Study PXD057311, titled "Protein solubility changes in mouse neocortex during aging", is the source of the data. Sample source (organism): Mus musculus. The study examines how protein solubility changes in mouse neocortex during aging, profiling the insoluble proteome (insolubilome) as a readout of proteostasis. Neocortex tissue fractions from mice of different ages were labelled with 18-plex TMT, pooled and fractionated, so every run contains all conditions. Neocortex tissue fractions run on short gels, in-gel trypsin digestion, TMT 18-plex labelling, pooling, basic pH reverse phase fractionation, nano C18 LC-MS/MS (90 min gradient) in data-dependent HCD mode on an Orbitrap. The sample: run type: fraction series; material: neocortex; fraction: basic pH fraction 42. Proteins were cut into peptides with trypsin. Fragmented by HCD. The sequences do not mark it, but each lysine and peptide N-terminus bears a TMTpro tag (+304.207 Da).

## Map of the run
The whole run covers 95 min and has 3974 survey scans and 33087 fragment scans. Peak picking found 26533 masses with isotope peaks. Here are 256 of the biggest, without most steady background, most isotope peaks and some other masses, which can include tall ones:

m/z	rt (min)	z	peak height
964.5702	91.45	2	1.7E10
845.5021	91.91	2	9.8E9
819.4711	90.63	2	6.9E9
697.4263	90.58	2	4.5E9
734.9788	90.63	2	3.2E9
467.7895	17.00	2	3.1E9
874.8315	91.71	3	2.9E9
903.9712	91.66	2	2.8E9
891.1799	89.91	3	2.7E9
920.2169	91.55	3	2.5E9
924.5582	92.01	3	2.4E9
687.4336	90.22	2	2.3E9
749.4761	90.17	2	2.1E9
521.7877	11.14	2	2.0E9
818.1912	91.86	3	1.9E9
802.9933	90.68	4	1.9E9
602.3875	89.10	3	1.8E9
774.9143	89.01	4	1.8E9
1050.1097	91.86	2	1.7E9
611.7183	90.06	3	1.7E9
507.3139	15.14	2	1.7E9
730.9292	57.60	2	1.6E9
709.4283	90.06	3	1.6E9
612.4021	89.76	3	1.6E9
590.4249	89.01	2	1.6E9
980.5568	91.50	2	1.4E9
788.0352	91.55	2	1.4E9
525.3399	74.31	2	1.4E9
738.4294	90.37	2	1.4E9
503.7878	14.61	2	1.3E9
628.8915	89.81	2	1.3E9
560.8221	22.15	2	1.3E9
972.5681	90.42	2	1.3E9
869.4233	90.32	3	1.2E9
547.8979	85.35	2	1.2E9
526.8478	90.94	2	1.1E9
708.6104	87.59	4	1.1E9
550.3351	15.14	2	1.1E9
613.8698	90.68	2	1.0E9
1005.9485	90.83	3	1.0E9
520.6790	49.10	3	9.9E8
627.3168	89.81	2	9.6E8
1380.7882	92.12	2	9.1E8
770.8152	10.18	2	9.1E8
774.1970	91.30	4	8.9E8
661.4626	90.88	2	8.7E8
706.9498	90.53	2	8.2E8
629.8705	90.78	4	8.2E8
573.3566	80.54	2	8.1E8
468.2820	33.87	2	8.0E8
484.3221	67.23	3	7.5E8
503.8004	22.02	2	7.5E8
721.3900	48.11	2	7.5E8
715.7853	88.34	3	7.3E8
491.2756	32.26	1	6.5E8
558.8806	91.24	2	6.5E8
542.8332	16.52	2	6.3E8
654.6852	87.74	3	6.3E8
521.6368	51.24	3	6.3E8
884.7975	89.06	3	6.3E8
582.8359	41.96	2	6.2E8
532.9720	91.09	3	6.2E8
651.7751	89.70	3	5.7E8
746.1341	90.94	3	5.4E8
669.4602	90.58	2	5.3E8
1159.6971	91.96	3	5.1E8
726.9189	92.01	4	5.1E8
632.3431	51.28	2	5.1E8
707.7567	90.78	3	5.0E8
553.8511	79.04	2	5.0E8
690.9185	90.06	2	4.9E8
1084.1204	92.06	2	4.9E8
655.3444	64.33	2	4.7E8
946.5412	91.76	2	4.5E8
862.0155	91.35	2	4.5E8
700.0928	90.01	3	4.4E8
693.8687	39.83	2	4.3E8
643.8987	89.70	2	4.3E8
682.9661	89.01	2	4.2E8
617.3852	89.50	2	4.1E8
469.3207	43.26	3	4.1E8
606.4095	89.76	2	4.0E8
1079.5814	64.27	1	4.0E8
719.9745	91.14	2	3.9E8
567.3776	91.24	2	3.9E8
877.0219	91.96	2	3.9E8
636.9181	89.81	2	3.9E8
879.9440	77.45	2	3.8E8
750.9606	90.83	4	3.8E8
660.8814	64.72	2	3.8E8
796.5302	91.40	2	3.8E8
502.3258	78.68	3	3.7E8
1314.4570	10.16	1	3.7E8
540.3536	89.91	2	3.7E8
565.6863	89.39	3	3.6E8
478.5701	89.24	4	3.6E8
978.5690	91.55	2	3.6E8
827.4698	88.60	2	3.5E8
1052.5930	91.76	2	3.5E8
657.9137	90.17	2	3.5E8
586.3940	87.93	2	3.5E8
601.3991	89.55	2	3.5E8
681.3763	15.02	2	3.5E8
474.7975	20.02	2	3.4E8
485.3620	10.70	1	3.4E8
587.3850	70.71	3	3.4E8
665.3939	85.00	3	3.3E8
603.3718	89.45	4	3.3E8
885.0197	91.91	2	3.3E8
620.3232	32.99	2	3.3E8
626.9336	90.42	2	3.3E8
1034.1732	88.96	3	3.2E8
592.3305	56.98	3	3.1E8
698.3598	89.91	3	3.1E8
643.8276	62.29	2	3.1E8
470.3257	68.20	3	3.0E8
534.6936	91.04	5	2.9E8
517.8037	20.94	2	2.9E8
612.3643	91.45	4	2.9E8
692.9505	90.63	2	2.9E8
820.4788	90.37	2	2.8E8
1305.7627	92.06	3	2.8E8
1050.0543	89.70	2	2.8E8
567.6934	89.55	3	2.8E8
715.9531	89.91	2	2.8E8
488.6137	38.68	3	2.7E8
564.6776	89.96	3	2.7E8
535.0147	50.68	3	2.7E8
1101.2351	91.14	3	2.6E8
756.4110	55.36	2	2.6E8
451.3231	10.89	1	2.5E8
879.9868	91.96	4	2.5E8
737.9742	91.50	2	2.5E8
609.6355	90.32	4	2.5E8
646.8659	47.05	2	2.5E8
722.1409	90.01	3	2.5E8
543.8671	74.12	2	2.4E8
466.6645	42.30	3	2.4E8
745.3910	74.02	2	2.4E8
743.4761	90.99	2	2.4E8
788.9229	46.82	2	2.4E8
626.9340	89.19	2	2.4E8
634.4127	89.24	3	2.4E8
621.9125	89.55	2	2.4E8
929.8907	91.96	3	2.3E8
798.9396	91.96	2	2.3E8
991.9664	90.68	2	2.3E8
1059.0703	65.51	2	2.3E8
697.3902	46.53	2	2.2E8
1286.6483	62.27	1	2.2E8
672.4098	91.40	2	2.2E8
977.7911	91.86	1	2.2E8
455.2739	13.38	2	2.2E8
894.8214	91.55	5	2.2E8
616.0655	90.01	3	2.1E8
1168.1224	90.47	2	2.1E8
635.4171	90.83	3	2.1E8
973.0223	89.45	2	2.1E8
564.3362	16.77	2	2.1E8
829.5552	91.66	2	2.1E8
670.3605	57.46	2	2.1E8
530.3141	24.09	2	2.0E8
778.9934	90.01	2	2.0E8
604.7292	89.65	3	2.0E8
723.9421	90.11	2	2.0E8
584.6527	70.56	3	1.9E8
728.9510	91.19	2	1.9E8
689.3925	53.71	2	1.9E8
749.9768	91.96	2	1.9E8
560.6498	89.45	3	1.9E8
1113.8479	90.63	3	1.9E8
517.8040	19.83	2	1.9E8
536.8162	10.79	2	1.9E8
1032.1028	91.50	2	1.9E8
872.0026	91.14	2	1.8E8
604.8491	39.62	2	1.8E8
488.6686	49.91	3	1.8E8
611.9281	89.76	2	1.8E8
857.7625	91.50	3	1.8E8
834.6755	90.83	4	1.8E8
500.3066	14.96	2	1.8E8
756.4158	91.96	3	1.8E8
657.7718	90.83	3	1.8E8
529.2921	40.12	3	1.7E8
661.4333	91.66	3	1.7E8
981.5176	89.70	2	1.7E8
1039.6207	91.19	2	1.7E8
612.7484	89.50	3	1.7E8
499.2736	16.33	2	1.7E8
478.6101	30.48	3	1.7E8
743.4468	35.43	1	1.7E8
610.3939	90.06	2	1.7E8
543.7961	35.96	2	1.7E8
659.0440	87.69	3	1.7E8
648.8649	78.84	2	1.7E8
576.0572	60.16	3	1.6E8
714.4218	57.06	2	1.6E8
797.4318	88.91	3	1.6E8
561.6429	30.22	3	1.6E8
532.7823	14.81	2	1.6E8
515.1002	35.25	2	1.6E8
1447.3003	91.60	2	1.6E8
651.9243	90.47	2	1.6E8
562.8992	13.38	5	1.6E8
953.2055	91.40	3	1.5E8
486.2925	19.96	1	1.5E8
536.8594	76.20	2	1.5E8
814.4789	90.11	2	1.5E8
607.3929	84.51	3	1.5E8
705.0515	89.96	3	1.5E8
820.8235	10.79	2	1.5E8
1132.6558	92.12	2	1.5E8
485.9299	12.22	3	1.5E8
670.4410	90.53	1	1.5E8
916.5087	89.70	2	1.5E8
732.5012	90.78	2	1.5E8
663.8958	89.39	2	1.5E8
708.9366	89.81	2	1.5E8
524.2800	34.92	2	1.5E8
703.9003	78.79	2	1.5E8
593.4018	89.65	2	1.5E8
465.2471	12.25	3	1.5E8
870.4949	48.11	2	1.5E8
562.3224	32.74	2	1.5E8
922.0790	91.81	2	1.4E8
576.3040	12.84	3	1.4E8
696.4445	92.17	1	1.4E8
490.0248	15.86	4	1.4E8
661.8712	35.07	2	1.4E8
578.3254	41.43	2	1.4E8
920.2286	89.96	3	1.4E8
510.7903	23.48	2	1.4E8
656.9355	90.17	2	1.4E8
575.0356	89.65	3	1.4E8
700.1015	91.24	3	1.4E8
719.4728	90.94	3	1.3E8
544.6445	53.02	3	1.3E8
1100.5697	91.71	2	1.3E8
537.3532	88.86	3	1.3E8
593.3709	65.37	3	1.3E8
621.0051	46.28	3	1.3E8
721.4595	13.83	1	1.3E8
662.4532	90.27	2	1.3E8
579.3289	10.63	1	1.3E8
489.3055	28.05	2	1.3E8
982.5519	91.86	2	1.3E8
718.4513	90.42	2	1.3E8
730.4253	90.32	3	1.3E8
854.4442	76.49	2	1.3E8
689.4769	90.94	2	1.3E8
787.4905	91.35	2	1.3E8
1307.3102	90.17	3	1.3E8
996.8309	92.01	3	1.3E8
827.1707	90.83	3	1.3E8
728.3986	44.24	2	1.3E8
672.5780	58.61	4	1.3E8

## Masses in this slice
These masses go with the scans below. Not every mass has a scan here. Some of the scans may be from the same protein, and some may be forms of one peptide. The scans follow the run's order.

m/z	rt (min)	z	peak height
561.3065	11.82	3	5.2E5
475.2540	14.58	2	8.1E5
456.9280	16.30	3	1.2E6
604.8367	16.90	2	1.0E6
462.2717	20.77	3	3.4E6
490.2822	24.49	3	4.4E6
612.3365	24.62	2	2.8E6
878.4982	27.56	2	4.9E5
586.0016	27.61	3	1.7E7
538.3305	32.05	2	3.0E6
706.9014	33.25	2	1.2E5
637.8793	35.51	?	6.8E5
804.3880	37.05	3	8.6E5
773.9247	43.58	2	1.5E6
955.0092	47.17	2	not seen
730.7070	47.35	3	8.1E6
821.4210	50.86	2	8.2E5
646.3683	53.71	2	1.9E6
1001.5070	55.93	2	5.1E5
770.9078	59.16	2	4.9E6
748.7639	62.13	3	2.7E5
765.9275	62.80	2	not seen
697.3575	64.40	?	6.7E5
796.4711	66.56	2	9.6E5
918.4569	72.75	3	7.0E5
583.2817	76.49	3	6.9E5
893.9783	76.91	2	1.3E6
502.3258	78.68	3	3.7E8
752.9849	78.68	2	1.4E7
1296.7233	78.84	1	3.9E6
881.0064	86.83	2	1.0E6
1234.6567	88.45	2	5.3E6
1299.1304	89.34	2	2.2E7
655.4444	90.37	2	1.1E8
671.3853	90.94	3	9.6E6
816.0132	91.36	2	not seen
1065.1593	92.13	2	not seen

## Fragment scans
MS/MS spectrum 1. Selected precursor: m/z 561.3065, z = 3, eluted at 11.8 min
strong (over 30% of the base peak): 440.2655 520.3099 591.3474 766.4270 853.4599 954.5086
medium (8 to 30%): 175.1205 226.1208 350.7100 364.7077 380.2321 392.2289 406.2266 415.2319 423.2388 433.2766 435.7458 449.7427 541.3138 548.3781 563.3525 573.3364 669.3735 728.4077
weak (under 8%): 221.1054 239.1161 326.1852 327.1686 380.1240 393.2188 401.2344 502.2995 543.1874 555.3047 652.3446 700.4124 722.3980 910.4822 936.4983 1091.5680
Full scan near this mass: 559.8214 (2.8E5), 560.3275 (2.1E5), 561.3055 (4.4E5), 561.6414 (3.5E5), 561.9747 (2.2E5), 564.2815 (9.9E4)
Ion assignments: 175.1205 [y1 +R], 440.2655 [y4 +PPA], 541.3138 [y5 +T], 669.3735 [y6 +Q], 766.4270 [y7 +P], 853.4599 [y8 +S], 954.5086 [y9 +T], 1091.5680 [y10 +H], 433.2766 [b2 +GA], 520.3099 [b3 +S], 591.3474 [b4 +A], 728.4077 [b5 +H], 364.7077 [b5(2+)], 415.2319 [b6(2+) +T], 326.1852 [y3-17], 423.2388 [y4-17], 652.3446 [y6-17], 936.4983 [y9-18], 502.2995 [b3-18], 573.3364 [b4-18], 406.2266 [b6-18(2+)], 449.7427 [b7-18(2+)], 563.3525 [a4], 700.4124 [a5], 555.3047 [parent-18(3+)], 221.1054 [int HT-18], 226.1208 [int PQ], 239.1161 [int HT], 327.1686 [int PQT]
Best hit: GASAHTSPQTPPAR - confident
Source protein: GTPase-activating Rap/Ran-GAP domain-like protein 3 (Garnl3, Q3V0G7)

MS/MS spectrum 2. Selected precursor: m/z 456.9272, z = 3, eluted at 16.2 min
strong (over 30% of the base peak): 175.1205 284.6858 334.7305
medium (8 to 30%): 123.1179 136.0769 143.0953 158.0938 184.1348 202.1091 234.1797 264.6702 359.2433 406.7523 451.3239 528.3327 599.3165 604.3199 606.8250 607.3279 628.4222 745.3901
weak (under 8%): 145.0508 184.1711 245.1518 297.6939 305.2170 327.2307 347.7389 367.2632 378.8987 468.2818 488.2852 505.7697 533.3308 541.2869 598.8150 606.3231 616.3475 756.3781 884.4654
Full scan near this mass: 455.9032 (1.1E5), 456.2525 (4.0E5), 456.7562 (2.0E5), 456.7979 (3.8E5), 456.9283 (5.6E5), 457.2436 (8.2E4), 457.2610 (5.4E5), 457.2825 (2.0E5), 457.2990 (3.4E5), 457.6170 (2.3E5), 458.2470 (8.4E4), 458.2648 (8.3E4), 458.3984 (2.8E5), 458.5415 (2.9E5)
Ion assignments: 175.1205 [y1 +R], 359.2433 [y3 +AI], 488.2852 [y4 +E], 616.3475 [y5 +Q], 745.3901 [y6 +E], 468.2818 [b1 +Y], 505.7697 [b5(2+)], 541.2869 [b6(2+) +A], 158.0938 [y1-17], 599.3165 [y5-17], 884.4654 [y7-17], 136.0769 [immonium Y], 305.2170 [tag ion]
Best hit: YREQEAIR - confident
Source protein: Muskelin (Mkln1, O89050)

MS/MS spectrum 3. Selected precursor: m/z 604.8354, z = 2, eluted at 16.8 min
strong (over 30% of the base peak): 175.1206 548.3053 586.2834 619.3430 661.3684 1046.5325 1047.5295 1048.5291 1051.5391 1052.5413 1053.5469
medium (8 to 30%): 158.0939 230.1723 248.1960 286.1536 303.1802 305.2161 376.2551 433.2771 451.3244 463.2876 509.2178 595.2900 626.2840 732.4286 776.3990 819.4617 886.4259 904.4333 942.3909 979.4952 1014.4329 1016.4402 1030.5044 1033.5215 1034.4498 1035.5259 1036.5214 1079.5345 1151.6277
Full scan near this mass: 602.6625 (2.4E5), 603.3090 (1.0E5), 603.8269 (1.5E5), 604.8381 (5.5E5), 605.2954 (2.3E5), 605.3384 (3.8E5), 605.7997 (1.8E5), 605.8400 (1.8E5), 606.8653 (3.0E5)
Ion assignments: 175.1206 [y1 +R], 303.1802 [y2 +Q], 661.3684 [y6], 776.3990 [y7 +D], 433.2771 [b1 +Q], 548.3053 [b2 +D], 619.3430 [b3 +A], 732.4286 [b4 +L], 819.4617 [b5 +S], 158.0939 [y1-17], 286.1536 [y2-17], 305.2161 [tag ion]
Best hit: QDALSSQR - confident
Source protein: RNA-binding protein 7 (Rbm7, Q9CQT2)

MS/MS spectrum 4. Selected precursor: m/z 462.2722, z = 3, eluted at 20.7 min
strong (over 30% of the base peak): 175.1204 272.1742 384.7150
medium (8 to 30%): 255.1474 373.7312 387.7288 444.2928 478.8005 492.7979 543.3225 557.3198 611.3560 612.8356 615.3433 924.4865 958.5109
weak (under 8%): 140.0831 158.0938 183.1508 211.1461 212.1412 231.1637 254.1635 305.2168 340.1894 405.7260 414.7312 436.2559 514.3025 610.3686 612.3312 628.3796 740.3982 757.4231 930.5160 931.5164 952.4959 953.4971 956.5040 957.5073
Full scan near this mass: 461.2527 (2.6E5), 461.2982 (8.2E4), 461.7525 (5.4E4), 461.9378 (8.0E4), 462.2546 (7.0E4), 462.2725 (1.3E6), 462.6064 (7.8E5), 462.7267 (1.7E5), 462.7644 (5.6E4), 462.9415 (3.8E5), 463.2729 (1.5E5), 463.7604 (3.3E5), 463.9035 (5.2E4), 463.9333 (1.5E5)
Ion assignments: 175.1204 [y1 +R], 272.1742 [y2 +P], 514.3025 [y4 +LE], 611.3560 [y5 +P], 740.3982 [y6 +E], 924.4865 [y8 +PS], 231.1637 [b1(2+) +R], 387.7288 [b4(2+) +PSE], 436.2559 [b5(2+) +P], 492.7979 [b6(2+) +L], 557.3198 [b7(2+) +E], 158.0938 [y1-17], 254.1635 [y2-18], 255.1474 [y2-17], 628.3796 [b3-17], 757.4231 [b4-17], 183.1508 [int PL-28], 211.1461 [int PL], 340.1894 [int EPL], 305.2168 [tag ion]
Best hit: RPSEPLEPR - confident
Source protein: Isoform 2 of Protein RUFY3 (Rufy3, Q9D394-2) (or a close relative)

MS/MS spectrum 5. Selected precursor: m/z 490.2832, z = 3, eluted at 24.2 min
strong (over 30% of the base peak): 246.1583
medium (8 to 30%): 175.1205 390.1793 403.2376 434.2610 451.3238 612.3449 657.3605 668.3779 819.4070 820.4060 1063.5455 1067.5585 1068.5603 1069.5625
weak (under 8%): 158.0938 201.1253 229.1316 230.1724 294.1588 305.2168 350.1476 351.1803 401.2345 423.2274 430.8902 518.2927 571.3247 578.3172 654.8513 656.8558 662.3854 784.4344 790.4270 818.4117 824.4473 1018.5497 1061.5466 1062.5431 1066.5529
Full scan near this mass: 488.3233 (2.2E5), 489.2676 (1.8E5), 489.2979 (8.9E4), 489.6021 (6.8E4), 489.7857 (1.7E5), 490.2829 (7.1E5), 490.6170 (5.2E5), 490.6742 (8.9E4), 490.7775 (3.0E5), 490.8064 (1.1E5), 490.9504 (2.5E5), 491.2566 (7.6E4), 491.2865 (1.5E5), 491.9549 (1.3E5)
Ion assignments: 175.1205 [y1 +R], 246.1583 [y2 +A], 571.3247 [y5 +PLD], 668.3779 [y6 +P], 518.2927 [y10(2+)], 434.2610 [b1 +E], 401.2345 [b5(2+)], 612.3449 [b9(2+)], 158.0938 [y1-17], 229.1316 [y2-17], 1018.5497 [y10-17], 784.4344 [b5-17], 423.2274 [int PPLD], 305.2168 [tag ion]
Best hit: EGPGRPPLDAR - confident
Source protein: SR-related and CTD-associated factor 8 (Scaf8, Q6DID3)

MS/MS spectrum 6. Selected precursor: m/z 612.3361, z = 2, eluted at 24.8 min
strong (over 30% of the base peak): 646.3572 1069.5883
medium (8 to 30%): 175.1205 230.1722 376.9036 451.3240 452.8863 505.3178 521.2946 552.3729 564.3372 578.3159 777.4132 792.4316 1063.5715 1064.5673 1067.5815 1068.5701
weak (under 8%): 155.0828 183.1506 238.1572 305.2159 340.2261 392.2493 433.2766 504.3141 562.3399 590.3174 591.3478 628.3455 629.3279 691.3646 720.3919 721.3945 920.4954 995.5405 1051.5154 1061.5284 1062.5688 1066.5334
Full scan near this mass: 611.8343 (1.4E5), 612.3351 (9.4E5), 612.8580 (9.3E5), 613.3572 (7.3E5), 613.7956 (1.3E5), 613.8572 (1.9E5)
Ion assignments: 175.1205 [y1 +R], 646.3572 [y6], 578.3159 [b3 +ASD], 628.3455 [y6-18], 629.3279 [y6-17], 305.2159 [tag ion]
Best hit: ASDPSSSLR - fairly confident
Source protein: RalBP1-associated Eps domain-containing protein 1 (Reps1, O54916)

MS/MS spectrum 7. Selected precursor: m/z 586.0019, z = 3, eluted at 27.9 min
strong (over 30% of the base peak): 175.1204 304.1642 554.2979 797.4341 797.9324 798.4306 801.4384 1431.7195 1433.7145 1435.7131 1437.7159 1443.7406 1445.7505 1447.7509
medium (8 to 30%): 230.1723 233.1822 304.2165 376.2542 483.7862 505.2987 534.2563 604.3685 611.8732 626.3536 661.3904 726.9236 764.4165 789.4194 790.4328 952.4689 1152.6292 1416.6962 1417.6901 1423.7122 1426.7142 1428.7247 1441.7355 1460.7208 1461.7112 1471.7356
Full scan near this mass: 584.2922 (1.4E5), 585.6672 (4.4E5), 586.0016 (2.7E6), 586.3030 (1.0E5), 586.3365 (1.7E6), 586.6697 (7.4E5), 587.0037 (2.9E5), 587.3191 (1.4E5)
Ion assignments: 175.1204 [y1 +R], 304.1642 [y2 +E], 534.2563 [y4 +TE], 483.7862 [y5(2+) +K], 1152.6292 [y7 +GE], 626.3536 [y8(2+) +V], 376.2542 [b1 +A], 505.2987 [b2 +E], 604.3685 [b3 +V], 661.3904 [b4 +G], 790.4328 [b5 +E], 611.8732 [b6(2+) +K], 726.9236 [b8(2+) +TE]
Best hit: AEVGEKTEER - confident
Source protein: Lamina-associated polypeptide 2, isoforms beta/delta/epsilon/gamma (Tmpo, Q61029)

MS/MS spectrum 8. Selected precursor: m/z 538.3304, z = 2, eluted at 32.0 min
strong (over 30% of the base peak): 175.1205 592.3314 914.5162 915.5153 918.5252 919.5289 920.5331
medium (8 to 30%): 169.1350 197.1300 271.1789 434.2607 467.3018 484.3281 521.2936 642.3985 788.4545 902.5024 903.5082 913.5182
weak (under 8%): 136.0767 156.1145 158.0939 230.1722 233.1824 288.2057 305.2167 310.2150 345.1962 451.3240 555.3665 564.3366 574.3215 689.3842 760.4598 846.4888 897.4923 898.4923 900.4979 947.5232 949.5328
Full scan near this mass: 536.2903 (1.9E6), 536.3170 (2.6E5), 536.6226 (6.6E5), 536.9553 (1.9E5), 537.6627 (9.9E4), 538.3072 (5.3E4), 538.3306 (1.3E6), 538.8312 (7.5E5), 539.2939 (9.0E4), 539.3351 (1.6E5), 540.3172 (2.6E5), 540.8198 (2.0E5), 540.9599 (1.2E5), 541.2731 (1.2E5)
Ion assignments: 175.1205 [y1 +R], 288.2057 [y2 +I], 484.3281 [y4 +PV], 555.3665 [y5 +A], 642.3985 [y6 +S], 434.2607 [b1 +E], 521.2936 [b2 +S], 592.3314 [b3 +A], 689.3842 [b4 +P], 788.4545 [b5 +V], 158.0939 [y1-17], 271.1789 [y2-17], 467.3018 [y4-17], 574.3215 [b3-18], 564.3366 [a3], 760.4598 [a5], 310.2150 [int PVI], 305.2167 [tag ion]
Best hit: ESAPVIR - tentative; or ESAPVLR - tentative
Source protein: KN motif and ankyrin repeat domain-containing protein 4 (Kank4, Q6P9J5) (or a close relative)

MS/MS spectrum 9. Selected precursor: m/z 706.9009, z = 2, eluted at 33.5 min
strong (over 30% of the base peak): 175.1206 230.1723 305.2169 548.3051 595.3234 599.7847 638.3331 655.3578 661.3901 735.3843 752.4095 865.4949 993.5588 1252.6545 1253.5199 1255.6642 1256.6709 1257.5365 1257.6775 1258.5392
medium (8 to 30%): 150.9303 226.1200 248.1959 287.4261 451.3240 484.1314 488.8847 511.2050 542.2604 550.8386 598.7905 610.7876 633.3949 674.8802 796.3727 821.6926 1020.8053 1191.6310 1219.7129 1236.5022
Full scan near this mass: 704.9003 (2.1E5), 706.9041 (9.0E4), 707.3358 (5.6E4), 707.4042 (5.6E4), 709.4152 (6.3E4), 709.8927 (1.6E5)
Ion assignments: 175.1206 [y1 +R], 655.3578 [y6], 752.4095 [y7 +P], 865.4949 [y8 +L], 993.5588 [y9 +Q], 548.3051 [b2 +DQ], 661.3901 [b3 +L], 638.3331 [y6-17], 735.3843 [y7-17], 633.3949 [a3], 305.2169 [tag ion]
Best hit: DQLPPPQTGR - confident
Source protein: Tyrosine-protein kinase Mer (Mertk, Q60805)

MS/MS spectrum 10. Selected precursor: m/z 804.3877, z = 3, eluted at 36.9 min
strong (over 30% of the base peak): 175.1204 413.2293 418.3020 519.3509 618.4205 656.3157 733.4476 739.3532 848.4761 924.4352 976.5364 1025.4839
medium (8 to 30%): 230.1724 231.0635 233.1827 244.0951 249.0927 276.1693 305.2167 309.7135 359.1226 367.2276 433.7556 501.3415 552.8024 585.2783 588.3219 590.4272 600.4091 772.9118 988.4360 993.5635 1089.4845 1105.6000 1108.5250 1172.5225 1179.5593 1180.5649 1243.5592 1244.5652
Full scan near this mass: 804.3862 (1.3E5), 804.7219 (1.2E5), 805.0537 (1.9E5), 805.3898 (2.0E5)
Ion assignments: 175.1204 [y1 +R], 276.1693 [y2 +T], 413.2293 [y3 +H], 585.2783 [y5 +GD], 656.3157 [y6 +A], 988.4360 [y9 +GQM[+15.9949]], 1089.4845 [y10 +T], 418.3020 [b1 +L], 519.3509 [b2 +T], 618.4205 [b3 +V], 733.4476 [b4 +D], 848.4761 [b5 +D], 976.5364 [b6 +Q], 739.3532 [y7-64], 924.4352 [y9-64], 1025.4839 [y10-64], 1172.5225 [y11-64], 1243.5592 [y12-64], 501.3415 [b2-18], 600.4091 [b3-18], 590.4272 [a3], 231.0635 [int DD], 244.0951 [int DQ], 249.0927 [int M[+15.9949]T], 359.1226 [int DDQ], 305.2167 [tag ion], 1244.5652 [y12-64 13C]
Best hit: LTVDDQQAM[+15.9949]TGQM[+15.9949]AGDHTR - confident
Source protein: Neurexin-1 (Nrxn1, Q9CS84)

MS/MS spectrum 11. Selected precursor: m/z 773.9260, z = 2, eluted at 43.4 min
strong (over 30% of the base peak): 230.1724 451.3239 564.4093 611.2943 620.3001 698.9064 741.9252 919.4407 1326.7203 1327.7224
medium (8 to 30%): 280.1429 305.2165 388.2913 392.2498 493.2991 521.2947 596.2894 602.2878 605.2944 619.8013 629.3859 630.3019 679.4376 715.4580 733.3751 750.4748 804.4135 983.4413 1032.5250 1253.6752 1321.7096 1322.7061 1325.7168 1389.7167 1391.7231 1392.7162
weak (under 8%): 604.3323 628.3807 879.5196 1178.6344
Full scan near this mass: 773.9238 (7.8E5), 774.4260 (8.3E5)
Ion assignments: 451.3239 [y1 +K], 564.4093 [y2 +I], 679.4376 [y3 +D], 750.4748 [y4 +A], 879.5196 [y5 +E], 392.2498 [b1 +S], 521.2947 [b2 +E], 983.4413 [b6], 604.3323 [b3-64], 733.3751 [b4-64], 804.4135 [b5-64], 919.4407 [b6-64], 1032.5250 [b7-64], 493.2991 [a2], 741.9252 [parent-64(2+)], 305.2165 [tag ion]
Best hit: SEM[+15.9949]EADIK - confident
Source protein: Protein PALS2 (Pals2, Q9JLB0)

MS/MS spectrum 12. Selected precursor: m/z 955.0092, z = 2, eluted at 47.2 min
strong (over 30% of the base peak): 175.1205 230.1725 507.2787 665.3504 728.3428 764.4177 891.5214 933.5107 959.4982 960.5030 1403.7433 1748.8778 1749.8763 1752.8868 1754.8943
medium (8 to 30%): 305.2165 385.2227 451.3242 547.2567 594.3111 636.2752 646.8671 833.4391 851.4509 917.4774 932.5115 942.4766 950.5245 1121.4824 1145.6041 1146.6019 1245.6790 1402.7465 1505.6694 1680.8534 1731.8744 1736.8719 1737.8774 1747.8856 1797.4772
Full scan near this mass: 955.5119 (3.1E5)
Ion assignments: 175.1205 [y1 +R], 959.4982 [y9], 1145.6041 [y11 +SV], 1402.7465 [y14 +SAV], 507.2787 [b2 +SD], 594.3111 [b3 +S], 665.3504 [b4 +A], 764.4177 [b5 +V], 851.4509 [b6 +S], 950.5245 [b7 +V], 942.4766 [y9-17], 833.4391 [b6-18], 932.5115 [b7-18], 305.2165 [tag ion], 1146.6019 [y11 13C]
Best hit: SDSAVSVPTTQANATR - fairly confident
Source protein: Adenomatous polyposis coli protein 2 (Apc2, Q9Z1K7)

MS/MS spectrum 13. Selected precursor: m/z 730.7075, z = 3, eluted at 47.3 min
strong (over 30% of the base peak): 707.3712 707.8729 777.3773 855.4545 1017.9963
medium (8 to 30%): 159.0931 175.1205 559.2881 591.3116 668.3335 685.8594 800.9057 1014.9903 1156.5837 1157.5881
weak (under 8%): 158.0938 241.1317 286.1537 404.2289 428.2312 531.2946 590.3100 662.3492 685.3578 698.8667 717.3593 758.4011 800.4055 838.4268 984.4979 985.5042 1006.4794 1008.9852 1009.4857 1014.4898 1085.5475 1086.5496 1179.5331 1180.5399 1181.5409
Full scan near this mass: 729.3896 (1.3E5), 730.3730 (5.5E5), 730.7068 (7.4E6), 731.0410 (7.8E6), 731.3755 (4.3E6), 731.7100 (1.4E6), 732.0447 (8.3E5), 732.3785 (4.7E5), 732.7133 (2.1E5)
Ion assignments: 175.1205 [y1 +R], 404.2289 [y4 +TGA], 590.3100 [y5 +W], 758.4011 [y7 +PA], 855.4545 [y8 +P], 428.2312 [y8(2+)], 984.4979 [y9 +E], 1085.5475 [y10 +T], 1156.5837 [y11 +A], 707.3712 [y13(2+) +TR], 800.4055 [y15(2+) +AD], 591.3116 [b4], 662.3492 [b5 +A], 777.3773 [b6 +D], 668.3335 [b11(2+)], 800.9057 [b14(2+) +PPA], 158.0938 [y1-17], 286.1537 [y3-17], 838.4268 [y8-17], 159.0931 [immonium W], 707.8729 [y13(2+) 13C], 985.5042 [y9 13C], 1086.5496 [y10 13C], 1157.5881 [y11 13C]
Best hit: GGGDADTRATEPPAWTGAR - confident
Source protein: Serine/threonine-protein phosphatase PGAM5, mitochondrial (Pgam5, Q8BX10)

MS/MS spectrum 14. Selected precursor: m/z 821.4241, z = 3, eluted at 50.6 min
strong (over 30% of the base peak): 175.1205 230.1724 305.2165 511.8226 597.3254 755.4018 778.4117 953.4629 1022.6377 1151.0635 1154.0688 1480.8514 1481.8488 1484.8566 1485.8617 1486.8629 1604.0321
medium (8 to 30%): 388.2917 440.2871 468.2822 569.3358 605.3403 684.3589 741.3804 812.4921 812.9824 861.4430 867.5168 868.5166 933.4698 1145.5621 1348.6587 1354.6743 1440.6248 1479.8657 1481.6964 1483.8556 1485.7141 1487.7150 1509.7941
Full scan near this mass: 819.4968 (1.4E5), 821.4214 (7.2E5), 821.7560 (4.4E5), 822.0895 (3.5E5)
Ion assignments: 175.1205 [y1 +R], 1022.6377 [y7], 511.8226 [y7(2+)], 569.3358 [y8(2+) +D], 1509.7941 [y12], 755.4018 [y12(2+)], 861.4430 [y14(2+) +PD], 933.4698 [y16(2+) +SG], 468.2822 [b1 +Y], 597.3254 [b2 +E], 684.3589 [b3 +S], 741.3804 [b4 +G], 953.4629 [b6 +PD], 1440.6248 [b11], 440.2871 [a1], 305.2165 [tag ion]
Best hit: YESGPDGGEEDGTGSLKR - fairly confident
Source protein: Kinesin light chain (Klc1, Q7M6Z9)

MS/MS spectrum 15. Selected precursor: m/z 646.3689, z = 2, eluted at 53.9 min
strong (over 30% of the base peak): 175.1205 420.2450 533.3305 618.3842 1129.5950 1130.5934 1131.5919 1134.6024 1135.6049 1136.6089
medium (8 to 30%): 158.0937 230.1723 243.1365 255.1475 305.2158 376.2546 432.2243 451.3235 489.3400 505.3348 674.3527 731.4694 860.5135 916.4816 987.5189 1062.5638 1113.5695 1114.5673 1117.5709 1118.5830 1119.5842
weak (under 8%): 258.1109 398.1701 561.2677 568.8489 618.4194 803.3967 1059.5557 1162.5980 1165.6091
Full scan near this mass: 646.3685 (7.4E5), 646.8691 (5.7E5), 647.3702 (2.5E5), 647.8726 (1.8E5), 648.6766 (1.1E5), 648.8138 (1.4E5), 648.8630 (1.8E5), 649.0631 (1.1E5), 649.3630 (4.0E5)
Ion assignments: 175.1205 [y1 +R], 432.2243 [y3 +QE], 561.2677 [y4 +E], 674.3527 [y5 +L], 803.3967 [y6 +E], 916.4816 [y7 +L], 376.2546 [b1 +A], 489.3400 [b2 +L], 618.3842 [b3 +E], 731.4694 [b4 +L], 860.5135 [b5 +E], 158.0937 [y1-17], 305.2158 [tag ion]
Best hit: ALELEQER - confident
Source protein: Moesin (Msn, P26041) (or a close relative)

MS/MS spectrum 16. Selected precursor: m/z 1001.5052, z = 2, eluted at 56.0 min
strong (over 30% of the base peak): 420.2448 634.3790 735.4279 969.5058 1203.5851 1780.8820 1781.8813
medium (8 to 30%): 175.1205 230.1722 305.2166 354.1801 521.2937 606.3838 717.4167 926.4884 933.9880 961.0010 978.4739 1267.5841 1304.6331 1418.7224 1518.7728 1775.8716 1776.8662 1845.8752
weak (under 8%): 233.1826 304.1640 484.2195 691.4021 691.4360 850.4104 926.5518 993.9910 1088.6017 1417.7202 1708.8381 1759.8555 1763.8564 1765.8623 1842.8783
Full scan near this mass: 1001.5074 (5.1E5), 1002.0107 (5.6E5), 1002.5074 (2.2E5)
Ion assignments: 175.1205 [y1 +R], 304.1640 [y2 +E], 1267.5841 [y10], 420.2448 [b1 +D], 521.2937 [b2 +T], 634.3790 [b3 +I], 735.4279 [b4 +T], 1088.6017 [b7 +PQQ], 850.4104 [y7-64], 978.4739 [y8-64], 1203.5851 [y10-64], 1304.6331 [y11-64], 1417.7202 [y12-64], 1518.7728 [y13-64], 717.4167 [b4-18], 606.3838 [a3], 969.5058 [parent-64(2+)], 354.1801 [int PQQ], 305.2166 [tag ion], 1418.7224 [y12-64 13C]
Best hit: DTITPQQSYVNM[+15.9949]ER - confident
Source protein: Protein PALS2 (Pals2, Q9JLB0)

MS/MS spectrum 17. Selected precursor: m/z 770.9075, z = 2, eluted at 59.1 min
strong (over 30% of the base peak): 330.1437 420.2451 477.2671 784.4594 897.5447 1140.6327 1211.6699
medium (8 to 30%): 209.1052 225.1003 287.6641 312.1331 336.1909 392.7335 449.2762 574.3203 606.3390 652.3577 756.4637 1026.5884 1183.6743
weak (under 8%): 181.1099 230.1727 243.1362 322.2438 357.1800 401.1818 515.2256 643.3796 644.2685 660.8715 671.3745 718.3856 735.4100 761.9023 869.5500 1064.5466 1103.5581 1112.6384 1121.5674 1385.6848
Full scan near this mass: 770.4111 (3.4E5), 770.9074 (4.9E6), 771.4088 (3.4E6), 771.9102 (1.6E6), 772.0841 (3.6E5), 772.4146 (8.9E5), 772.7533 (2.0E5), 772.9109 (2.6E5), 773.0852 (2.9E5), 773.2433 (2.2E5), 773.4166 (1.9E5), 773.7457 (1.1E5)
Ion assignments: 330.1437 [y3 +HSS], 401.1818 [y4 +A], 515.2256 [y5 +N], 644.2685 [y6 +E], 1064.5466 [y10], 1121.5674 [y11 +G], 420.2451 [b1 +D], 477.2671 [b2 +G], 574.3203 [b3 +P], 671.3745 [b4 +P], 784.4594 [b5 +L], 897.5447 [b6 +L], 1026.5884 [b7 +E], 1140.6327 [b8 +N], 1211.6699 [b9 +A], 718.3856 [b11(2+) +HS], 312.1331 [y3-18], 1103.5581 [y11-18], 449.2762 [a2], 643.3796 [a4], 756.4637 [a5], 869.5500 [a6], 1112.6384 [a8], 1183.6743 [a9], 761.9023 [parent-18(2+)], 181.1099 [int AH-28], 209.1052 [int AH], 225.1003 [int HS], 243.1362 [int LE], 357.1800 [int LEN]
Best hit: DGPPLLENAHSS - confident
Source protein: Son of sevenless homolog 1 (Sos1, Q62245)

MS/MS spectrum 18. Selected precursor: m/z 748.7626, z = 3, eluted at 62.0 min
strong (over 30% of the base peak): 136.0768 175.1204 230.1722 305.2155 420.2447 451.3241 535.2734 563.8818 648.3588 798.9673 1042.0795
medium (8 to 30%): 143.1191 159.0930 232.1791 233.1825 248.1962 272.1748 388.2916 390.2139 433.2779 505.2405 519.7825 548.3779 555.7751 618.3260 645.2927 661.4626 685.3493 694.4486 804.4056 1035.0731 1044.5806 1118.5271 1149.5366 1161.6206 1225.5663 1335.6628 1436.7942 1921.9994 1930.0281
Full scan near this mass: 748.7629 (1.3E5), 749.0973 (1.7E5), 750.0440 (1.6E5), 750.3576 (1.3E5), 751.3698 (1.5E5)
Ion assignments: 451.3241 [y1 +K], 694.4486 [y4 +GSV], 563.8818 [y5(2+) +K], 798.9673 [y9(2+)], 420.2447 [b1 +D], 535.2734 [b2 +D], 648.3588 [b3 +I], 1118.5271 [b7], 305.2155 [tag ion]
Best hit: DDIPEEDKGSVK - confident
Source protein: Protein FRG1 (Frg1, P97376)

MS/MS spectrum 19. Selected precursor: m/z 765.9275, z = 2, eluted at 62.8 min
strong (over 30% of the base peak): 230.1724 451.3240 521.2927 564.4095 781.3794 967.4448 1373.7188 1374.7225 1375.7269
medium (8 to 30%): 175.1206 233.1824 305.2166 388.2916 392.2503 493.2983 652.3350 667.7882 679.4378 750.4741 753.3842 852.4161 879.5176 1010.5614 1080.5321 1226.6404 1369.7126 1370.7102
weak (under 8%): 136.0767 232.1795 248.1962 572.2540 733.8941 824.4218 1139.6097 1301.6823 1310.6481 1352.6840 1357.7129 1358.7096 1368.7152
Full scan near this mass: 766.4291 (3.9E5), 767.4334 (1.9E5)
Against scan 11, this peptide measures about 16.00 Da lighter. The peaks in common include that scan's b1, b2, y1, y2, y3, y4 and y5. Shifted by that mass: that scan's b6 to 967.4448.
Ion assignments: 451.3240 [y1 +K], 564.4095 [y2 +I], 679.4378 [y3 +D], 750.4741 [y4 +A], 879.5176 [y5 +E], 1010.5614 [y6 +M], 1139.6097 [y7 +E], 392.2503 [b1 +S], 521.2927 [b2 +E], 652.3350 [b3 +M], 781.3794 [b4 +E], 852.4161 [b5 +A], 967.4448 [b6 +D], 1080.5321 [b7 +I], 493.2983 [a2], 753.3842 [a4], 824.4218 [a5], 305.2166 [tag ion]
Best hit: SEMEADIK - confident
Source protein: Protein PALS2 (Pals2, Q9JLB0)

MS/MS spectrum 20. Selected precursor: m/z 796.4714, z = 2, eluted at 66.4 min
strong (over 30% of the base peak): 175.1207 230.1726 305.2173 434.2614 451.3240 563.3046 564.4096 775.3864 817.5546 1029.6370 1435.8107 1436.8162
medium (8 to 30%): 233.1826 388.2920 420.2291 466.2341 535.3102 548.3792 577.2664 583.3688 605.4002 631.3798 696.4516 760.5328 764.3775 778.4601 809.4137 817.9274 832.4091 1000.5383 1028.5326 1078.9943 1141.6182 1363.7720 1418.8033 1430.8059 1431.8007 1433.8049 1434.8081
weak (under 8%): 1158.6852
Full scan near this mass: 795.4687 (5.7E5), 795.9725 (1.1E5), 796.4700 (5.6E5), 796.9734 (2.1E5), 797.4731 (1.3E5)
Ion assignments: 451.3240 [y1 +K], 564.4096 [y2 +L], 760.5328 [y4 +PV], 817.5546 [y5 +G], 1029.6370 [y7 +PD], 1158.6852 [y8 +E], 434.2614 [b1 +E], 563.3046 [b2 +E], 775.3864 [b4 +PD], 832.4091 [b5 +G], 1028.5326 [b7 +PV], 1141.6182 [b8 +L], 535.3102 [a2], 1000.5383 [a7], 466.2341 [int PDGPV], 305.2173 [tag ion]
Best hit: EEPDGPVLK - confident
Source protein: Zinc finger MIZ domain-containing protein 2 (Zmiz2, Q8CIE2)

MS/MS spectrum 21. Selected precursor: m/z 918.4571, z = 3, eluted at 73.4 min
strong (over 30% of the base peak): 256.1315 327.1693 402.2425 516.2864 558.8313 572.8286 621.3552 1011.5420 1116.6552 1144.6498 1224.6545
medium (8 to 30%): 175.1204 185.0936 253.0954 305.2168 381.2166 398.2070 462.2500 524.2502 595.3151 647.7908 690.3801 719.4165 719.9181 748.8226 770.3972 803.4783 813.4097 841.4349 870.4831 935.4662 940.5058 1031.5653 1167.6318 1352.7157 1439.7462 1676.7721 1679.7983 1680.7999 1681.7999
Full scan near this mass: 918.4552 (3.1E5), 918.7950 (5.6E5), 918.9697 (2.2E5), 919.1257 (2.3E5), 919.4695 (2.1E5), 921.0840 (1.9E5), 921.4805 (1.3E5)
Ion assignments: 803.4783 [b4], 402.2425 [b4(2+)], 1031.5653 [b7 +NGG], 516.2864 [b7(2+)], 1144.6498 [b8 +L], 572.8286 [b8(2+)], 621.3552 [b9(2+) +P], 719.4165 [b11(2+) +PV], 1116.6552 [a8], 381.2166 [int PPVS], 595.3151 [int PPVSVD], 305.2168 [tag ion], 719.9181 [b11(2+) 13C]
Best hit: RLNDNGGLPPVSVDTEESHDSNP - tentative
Source protein: Neuronal-specific septin-3 (Septin3, Q9Z1S5), if the peptide is right

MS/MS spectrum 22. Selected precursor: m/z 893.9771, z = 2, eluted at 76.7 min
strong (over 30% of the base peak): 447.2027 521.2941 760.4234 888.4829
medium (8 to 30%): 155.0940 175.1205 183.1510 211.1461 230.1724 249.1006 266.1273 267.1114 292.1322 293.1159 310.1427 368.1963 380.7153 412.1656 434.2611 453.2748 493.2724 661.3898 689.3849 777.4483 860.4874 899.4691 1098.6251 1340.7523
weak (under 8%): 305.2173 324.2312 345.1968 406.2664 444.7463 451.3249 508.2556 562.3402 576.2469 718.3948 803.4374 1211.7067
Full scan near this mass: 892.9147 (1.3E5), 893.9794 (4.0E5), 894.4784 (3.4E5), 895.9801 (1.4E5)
Ion assignments: 310.1427 [y2 +QY], 447.2027 [y3 +H], 576.2469 [y4 +E], 899.4691 [y7 +PLL], 434.2611 [b1 +E], 521.2941 [b2 +S], 689.3849 [b4 +PA], 760.4234 [b5 +A], 888.4829 [b6 +Q], 1098.6251 [b8 +PL], 1211.7067 [b9 +L], 1340.7523 [b10 +E], 803.4374 [b12(2+) +HQ], 292.1322 [y2-18], 293.1159 [y2-17], 406.2664 [a1], 661.3898 [a4], 860.4874 [a6], 183.1510 [int PL-28], 211.1461 [int PL], 249.1006 [int EH-18], 266.1273 [int HQ], 267.1114 [int EH], 324.2312 [int PLL], 368.1963 [int PAAQ], 453.2748 [int PLLE], 508.2556 [int LEHQ], 718.3948 [int PLLEHQ], 305.2173 [tag ion]
Best hit: ESPAAQPLLEHQY - confident
Source protein: Pecanex-like protein 3 (Pcnx3, Q8VI59)

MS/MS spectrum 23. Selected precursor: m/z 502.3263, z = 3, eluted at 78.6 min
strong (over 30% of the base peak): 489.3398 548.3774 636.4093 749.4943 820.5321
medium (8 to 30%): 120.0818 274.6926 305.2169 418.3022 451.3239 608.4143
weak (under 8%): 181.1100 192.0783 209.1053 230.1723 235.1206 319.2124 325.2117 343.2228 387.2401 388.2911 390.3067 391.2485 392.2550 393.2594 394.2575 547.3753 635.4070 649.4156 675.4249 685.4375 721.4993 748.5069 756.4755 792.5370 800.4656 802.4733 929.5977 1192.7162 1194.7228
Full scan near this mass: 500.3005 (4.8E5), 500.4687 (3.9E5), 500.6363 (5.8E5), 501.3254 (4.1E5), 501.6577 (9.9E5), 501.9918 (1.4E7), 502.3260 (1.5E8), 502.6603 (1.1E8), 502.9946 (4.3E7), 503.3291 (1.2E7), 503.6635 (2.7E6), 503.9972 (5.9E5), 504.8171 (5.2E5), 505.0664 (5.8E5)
Ion assignments: 451.3239 [y1 +K], 548.3774 [y2 +P], 274.6926 [y2(2+)], 685.4375 [y3 +H], 343.2228 [y3(2+)], 756.4755 [y4 +A], 418.3022 [b1 +L], 489.3398 [b2 +A], 636.4093 [b3 +F], 749.4943 [b4 +I], 820.5321 [b5 +A], 390.3067 [a1], 608.4143 [a3], 721.4993 [a4], 792.5370 [a5], 181.1100 [int AH-28], 209.1053 [int AH], 235.1206 [int HP], 120.0818 [immonium F], 305.2169 [tag ion]
Best hit: LAFIAHPK - confident
Source protein: Large ribosomal subunit protein eL29 (Rpl29, P47915)

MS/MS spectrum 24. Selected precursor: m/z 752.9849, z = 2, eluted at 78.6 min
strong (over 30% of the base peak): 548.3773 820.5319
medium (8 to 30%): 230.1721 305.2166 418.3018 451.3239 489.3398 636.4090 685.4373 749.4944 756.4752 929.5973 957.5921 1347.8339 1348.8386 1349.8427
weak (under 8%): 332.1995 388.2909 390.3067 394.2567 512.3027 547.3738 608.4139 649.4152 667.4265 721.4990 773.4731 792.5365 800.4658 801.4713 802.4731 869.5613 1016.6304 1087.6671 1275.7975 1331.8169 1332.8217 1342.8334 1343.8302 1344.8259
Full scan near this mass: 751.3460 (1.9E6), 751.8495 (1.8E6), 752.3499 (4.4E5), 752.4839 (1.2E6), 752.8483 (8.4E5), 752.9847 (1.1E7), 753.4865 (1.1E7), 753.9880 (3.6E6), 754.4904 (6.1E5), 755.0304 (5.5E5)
The same neutral mass as scan 23, at another charge and at about the same time. The peaks in common include that scan's b2, b3, b4, b5, y1, y2, y3 and y4.
Ion assignments: 451.3239 [y1 +K], 548.3773 [y2 +P], 685.4373 [y3 +H], 756.4752 [y4 +A], 869.5613 [y5 +I], 1016.6304 [y6 +F], 1087.6671 [y7 +A], 418.3018 [b1 +L], 489.3398 [b2 +A], 636.4090 [b3 +F], 749.4944 [b4 +I], 820.5319 [b5 +A], 957.5921 [b6 +H], 667.4265 [y3-18], 390.3067 [a1], 608.4139 [a3], 721.4990 [a4], 792.5365 [a5], 929.5973 [a6], 332.1995 [int AFI], 305.2166 [tag ion]
Best hit: LAFIAHPK - confident
Source protein: Large ribosomal subunit protein eL29 (Rpl29, P47915)

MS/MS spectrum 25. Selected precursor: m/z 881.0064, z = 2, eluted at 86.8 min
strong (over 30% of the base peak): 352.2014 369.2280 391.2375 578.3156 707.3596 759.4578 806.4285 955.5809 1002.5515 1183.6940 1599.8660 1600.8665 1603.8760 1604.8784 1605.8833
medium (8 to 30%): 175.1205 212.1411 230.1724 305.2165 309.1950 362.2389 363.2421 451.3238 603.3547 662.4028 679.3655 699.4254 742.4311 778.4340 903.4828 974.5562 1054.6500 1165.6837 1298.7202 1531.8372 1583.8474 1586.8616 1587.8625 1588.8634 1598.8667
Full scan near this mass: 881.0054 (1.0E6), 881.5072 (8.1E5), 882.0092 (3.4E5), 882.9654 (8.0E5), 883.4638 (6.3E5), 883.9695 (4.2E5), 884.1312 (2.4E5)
Ion assignments: 175.1205 [y1 +R], 369.2280 [y3 +PP], 662.4028 [y6 +PPV], 759.4578 [y7 +P], 955.5809 [y9 +PV], 1054.6500 [y10 +V], 1183.6940 [y11 +E], 1298.7202 [y12 +D], 362.2389 [b1 +G], 578.3156 [b3 +TD], 707.3596 [b4 +E], 806.4285 [b5 +V], 903.4828 [b6 +P], 1002.5515 [b7 +V], 352.2014 [y3-17], 742.4311 [y7-17], 1165.6837 [y11-18], 679.3655 [a4], 778.4340 [a5], 974.5562 [a7], 391.2375 [int PVPP], 305.2165 [tag ion]
Best hit: GTDEVPVPPPVPPR - confident
Source protein: Son of sevenless homolog 1 (Sos1, Q62245)

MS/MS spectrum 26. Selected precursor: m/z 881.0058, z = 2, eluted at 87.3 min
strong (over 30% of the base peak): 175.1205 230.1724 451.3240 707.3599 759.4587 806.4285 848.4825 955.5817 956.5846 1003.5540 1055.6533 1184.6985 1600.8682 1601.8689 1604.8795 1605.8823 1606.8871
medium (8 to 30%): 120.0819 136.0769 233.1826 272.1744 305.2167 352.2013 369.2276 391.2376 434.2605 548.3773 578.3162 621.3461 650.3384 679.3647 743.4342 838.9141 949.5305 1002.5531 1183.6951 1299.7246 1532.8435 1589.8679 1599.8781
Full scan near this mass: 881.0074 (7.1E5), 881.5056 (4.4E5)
The same precursor as scan 25 and at about the same time. Recurring here: that scan's b4, b5, b7, y1, y3, y7, y9 and y11.
Ion assignments: 175.1205 [y1 +R], 272.1744 [y2 +P], 369.2276 [y3 +P], 759.4587 [y7], 955.5817 [y9 +PV], 1183.6951 [y11 +EV], 578.3162 [b3 +GTD], 707.3599 [b4 +E], 806.4285 [b5 +V], 1002.5531 [b7 +PV], 352.2013 [y3-17], 679.3647 [a4], 391.2376 [int PVPP], 305.2167 [tag ion]
Best hit: GTDEVPVPPPVPPR - confident
Source protein: Son of sevenless homolog 1 (Sos1, Q62245)

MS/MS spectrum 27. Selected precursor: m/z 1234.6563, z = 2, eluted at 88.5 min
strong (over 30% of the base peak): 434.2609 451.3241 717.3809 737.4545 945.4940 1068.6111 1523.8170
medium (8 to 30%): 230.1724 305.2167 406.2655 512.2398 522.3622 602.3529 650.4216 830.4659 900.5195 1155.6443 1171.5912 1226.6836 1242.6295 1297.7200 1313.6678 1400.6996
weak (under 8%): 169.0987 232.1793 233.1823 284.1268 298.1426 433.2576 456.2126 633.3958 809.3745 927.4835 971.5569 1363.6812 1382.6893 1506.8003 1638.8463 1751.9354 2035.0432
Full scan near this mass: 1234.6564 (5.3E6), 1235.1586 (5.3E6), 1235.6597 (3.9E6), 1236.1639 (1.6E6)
Ion assignments: 451.3241 [y1 +K], 522.3622 [y2 +A], 650.4216 [y3 +Q], 737.4545 [y4 +S], 900.5195 [y5 +Y], 971.5569 [y6 +A], 1068.6111 [y7 +P], 1155.6443 [y8 +S], 1226.6836 [y9 +A], 1297.7200 [y10 +A], 1523.8170 [y12 +PE], 1638.8463 [y13 +D], 1751.9354 [y14 +L], 2035.0432 [y17 +PAD], 434.2609 [b1 +E], 602.3529 [b3 +PA], 717.3809 [b4 +D], 830.4659 [b5 +L], 945.4940 [b6 +D], 1171.5912 [b8 +PE], 1242.6295 [b9 +A], 1313.6678 [b10 +A], 1400.6996 [b11 +S], 633.3958 [y3-17], 1506.8003 [y12-17], 927.4835 [b6-18], 1382.6893 [b11-18], 406.2655 [a1], 169.0987 [int PA], 284.1268 [int PAD], 298.1426 [int PEA], 456.2126 [int PEAAS], 512.2398 [int PADLD], 305.2167 [tag ion]
Best hit: EPADLDPEAASPAYSQAK - confident
Source protein: Isoform 6 of Unconventional myosin-XVIIIa (Myo18a, Q9JMH9-6)

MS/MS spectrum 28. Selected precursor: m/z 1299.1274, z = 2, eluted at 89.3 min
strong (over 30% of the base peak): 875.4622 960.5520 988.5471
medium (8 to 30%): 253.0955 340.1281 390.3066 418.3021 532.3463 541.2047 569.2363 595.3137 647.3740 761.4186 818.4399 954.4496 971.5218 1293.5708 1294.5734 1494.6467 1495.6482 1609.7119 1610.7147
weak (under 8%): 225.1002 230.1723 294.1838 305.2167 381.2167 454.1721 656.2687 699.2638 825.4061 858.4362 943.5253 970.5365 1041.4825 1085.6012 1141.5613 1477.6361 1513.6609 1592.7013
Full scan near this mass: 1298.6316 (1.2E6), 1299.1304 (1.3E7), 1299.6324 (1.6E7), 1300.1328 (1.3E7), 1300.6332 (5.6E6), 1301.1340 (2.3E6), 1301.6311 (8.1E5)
Ion assignments: 569.2363 [y5], 656.2687 [y6 +S], 1609.7119 [y15], 418.3021 [b1 +L], 532.3463 [b2 +N], 647.3740 [b3 +D], 761.4186 [b4 +N], 818.4399 [b5 +G], 875.4622 [b6 +G], 988.5471 [b7 +L], 1085.6012 [b8 +P], 1494.6467 [y14-18], 858.4362 [b6-17], 970.5365 [b7-18], 971.5218 [b7-17], 390.3066 [a1], 960.5520 [a7], 225.1002 [int SH], 253.0955 [int HD], 294.1838 [int PPV], 340.1281 [int SHD], 381.2167 [int PPVS], 454.1721 [int HDSN], 595.3137 [int PPVSVD], 305.2167 [tag ion], 1610.7147 [y15 13C]
Best hit: LNDNGGLPPVSVDTEESHDSNP - fairly confident
Source protein: Neuronal-specific septin-3 (Septin3, Q9Z1S5)

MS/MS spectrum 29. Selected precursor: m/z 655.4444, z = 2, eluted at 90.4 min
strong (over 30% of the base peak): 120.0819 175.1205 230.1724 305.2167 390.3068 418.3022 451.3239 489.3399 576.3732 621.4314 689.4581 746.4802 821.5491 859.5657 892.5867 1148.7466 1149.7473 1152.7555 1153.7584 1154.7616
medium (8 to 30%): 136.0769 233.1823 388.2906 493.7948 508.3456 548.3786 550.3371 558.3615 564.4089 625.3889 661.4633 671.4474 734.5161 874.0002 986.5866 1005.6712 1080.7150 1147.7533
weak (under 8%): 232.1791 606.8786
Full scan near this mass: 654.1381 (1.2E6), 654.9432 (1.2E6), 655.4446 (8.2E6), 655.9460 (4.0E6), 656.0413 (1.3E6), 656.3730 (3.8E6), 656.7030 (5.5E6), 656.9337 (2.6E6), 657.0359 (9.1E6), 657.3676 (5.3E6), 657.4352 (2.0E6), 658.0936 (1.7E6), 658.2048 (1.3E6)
Ion assignments: 451.3239 [y1 +K], 564.4089 [y2 +L], 621.4314 [y3 +G], 734.5161 [y4 +L], 821.5491 [y5 +S], 892.5867 [y6 +A], 418.3022 [b1 +L], 489.3399 [b2 +A], 576.3732 [b3 +S], 689.4581 [b4 +L], 746.4802 [b5 +G], 859.5657 [b6 +L], 558.3615 [b3-18], 671.4474 [b4-18], 390.3068 [a1], 548.3786 [a3], 661.4633 [a4], 305.2167 [tag ion]
Best hit: LASLGLK - fairly confident; or LASLGIK - doubtful
Source protein: Serine/threonine-protein phosphatase PGAM5, mitochondrial (Pgam5, Q8BX10) (or a close relative)

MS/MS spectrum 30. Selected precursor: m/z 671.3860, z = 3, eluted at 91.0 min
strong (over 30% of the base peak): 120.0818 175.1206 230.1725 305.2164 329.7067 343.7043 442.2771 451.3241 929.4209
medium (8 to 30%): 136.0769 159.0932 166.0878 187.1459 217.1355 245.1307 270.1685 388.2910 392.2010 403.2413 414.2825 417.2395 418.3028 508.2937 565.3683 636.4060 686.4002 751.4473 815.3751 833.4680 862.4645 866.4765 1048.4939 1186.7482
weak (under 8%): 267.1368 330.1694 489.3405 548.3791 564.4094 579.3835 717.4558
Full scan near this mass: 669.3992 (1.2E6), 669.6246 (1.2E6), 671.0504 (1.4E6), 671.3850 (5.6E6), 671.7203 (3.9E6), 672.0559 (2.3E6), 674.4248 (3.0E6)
Ion assignments: 451.3241 [y1 +K], 565.3683 [y2 +N], 751.4473 [y3 +W], 866.4765 [y4 +D], 442.2771 [b1 +H], 270.1685 [b2(2+) +P], 686.4002 [b3 +F], 343.7043 [b3(2+)], 833.4680 [b4 +F], 417.2395 [b4(2+)], 508.2937 [b6-18(2+)], 414.2825 [a1], 217.1355 [int PF-28], 245.1307 [int PF], 330.1694 [int TID], 392.2010 [int PFF], 120.0818 [immonium F], 159.0932 [immonium W], 305.2164 [tag ion]
Best hit: HPFFVTIDWNK - confident
Source protein: Ribosomal protein S6 kinase alpha-2 (Rps6ka2, Q9WUT3)

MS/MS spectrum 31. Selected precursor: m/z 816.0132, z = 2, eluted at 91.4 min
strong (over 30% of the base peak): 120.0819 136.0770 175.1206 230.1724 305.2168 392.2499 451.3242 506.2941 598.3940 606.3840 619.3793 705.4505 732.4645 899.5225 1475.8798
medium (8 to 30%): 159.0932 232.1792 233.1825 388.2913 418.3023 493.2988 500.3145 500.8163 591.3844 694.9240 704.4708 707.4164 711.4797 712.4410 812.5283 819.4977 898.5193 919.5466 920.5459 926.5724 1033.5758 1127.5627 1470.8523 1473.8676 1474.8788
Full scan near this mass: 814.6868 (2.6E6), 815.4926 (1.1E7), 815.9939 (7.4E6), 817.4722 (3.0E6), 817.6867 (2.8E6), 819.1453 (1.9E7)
Ion assignments: 451.3242 [y1 +K], 598.3940 [y2 +F], 711.4797 [y3 +L], 812.5283 [y4 +T], 926.5724 [y5 +N], 392.2499 [b1 +S], 493.2988 [b2 +T], 606.3840 [b3 +L], 705.4505 [b4 +V], 819.4977 [b5 +N], 920.5459 [b6 +T], 120.0819 [immonium F], 305.2168 [tag ion]
Best hit: STLVNTLFK - confident
Source protein: Neuronal-specific septin-3 (Septin3, Q9Z1S5)

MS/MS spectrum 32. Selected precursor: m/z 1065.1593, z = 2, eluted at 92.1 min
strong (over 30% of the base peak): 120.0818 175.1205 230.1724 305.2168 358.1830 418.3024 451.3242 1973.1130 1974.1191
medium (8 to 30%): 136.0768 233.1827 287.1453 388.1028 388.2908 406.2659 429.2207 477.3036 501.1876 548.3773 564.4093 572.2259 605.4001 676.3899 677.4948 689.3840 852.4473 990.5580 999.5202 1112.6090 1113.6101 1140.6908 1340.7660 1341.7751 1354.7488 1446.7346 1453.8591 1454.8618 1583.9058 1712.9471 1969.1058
Ion assignments: 451.3242 [y1 +K], 564.4093 [y2 +L], 677.4948 [y3 +L], 406.2659 [b1 +T], 477.3036 [b2 +A], 689.3840 [b4 +PD], 852.4473 [b5 +Y], 999.5202 [b6 +F], 1112.6090 [b7 +L], 120.0818 [immonium F], 136.0768 [immonium Y], 305.2168 [tag ion], 1113.6101 [b7 13C]
Best hit: TAPDYFLLQVLLK - confident
Source protein: SUMO-activating enzyme subunit 1 (Sae1, Q9R1T2)

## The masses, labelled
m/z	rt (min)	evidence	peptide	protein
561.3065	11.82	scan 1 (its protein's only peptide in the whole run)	GASAHTSPQTPPAR	Garnl3 (rests on one peptide)
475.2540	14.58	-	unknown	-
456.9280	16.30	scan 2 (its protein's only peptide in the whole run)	YREQEAIR	Mkln1 (rests on one peptide)
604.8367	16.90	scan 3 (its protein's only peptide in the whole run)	QDALSSQR	Rbm7 (rests on one peptide)
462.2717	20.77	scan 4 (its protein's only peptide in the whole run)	RPSEPLEPR	Rufy3 (or a close relative) (rests on one peptide)
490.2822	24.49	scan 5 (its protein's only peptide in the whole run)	EGPGRPPLDAR	Scaf8 (rests on one peptide)
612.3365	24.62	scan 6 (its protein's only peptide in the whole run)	ASDPSSSLR	Reps1 (rests on one peptide)
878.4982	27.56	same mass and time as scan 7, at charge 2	AEVGEKTEER	Tmpo
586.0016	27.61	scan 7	AEVGEKTEER	Tmpo
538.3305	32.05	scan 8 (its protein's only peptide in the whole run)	ESAPVIR (I or L uncertain)	Kank4 (or a close relative) (rests on one peptide)
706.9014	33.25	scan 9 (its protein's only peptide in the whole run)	DQLPPPQTGR	Mertk (rests on one peptide)
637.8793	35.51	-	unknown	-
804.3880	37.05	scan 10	LTVDDQQAM[+15.9949]TGQM[+15.9949]AGDHTR	Nrxn1
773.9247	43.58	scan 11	SEM[+15.9949]EADIK	Pals2
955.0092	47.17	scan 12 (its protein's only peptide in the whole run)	SDSAVSVPTTQANATR	Apc2 (rests on one peptide)
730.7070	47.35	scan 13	GGGDADTRATEPPAWTGAR	Pgam5
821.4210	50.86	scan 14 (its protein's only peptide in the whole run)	YESGPDGGEEDGTGSLKR	Klc1 (rests on one peptide)
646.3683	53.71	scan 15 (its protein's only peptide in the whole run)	ALELEQER	Msn (or a close relative) (rests on one peptide)
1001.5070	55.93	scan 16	DTITPQQSYVNM[+15.9949]ER	Pals2
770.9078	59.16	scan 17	DGPPLLENAHSS	Sos1
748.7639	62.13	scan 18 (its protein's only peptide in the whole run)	DDIPEEDKGSVK	Frg1 (rests on one peptide)
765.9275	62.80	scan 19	SEMEADIK	Pals2
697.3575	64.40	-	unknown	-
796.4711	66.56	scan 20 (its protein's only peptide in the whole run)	EEPDGPVLK	Zmiz2 (rests on one peptide)
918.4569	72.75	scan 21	RLNDNGGLPPVSVDTEESHDSNP (uncertain)	Septin3, if the peptide is right
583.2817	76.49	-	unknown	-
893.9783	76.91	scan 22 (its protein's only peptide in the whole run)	ESPAAQPLLEHQY	Pcnx3 (rests on one peptide)
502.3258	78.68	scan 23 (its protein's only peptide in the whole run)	LAFIAHPK	Rpl29 (rests on one peptide)
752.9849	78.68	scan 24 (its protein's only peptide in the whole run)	LAFIAHPK	Rpl29 (rests on one peptide)
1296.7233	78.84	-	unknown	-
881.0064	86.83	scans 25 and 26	GTDEVPVPPPVPPR	Sos1
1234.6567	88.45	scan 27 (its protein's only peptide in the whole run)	EPADLDPEAASPAYSQAK	Myo18a (rests on one peptide)
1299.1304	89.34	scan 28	LNDNGGLPPVSVDTEESHDSNP	Septin3
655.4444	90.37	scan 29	LASLGLK	Pgam5 (or a close relative)
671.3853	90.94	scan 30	HPFFVTIDWNK	Rps6ka2
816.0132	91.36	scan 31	STLVNTLFK	Septin3
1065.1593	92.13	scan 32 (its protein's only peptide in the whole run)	TAPDYFLLQVLLK	Sae1 (rests on one peptide)

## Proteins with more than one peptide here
- Scans 11, 16 and 19: 2 peptides of Protein PALS2 (Pals2, Q9JLB0). These scans cover residues 210-223 and 406-413 of its 553 residues.
- Scans 13 and 29: 2 peptides of Serine/threonine-protein phosphatase PGAM5, mitochondrial (Pgam5, Q8BX10). These scans cover residues 33-51 and 134-140 of its 288 residues. 1 of the peptides could also come from a close relative.
- Scans 17, 25 and 26: 2 peptides of Son of sevenless homolog 1 (Sos1, Q62245). These scans cover residues 1129-1142 and 1308-1319 of its 1319 residues.
- Scans 28 and 31: 2 peptides of Neuronal-specific septin-3 (Septin3, Q9Z1S5). These scans cover residues 75-83 and 329-350 of its 350 residues. Scan 21 may belong here too.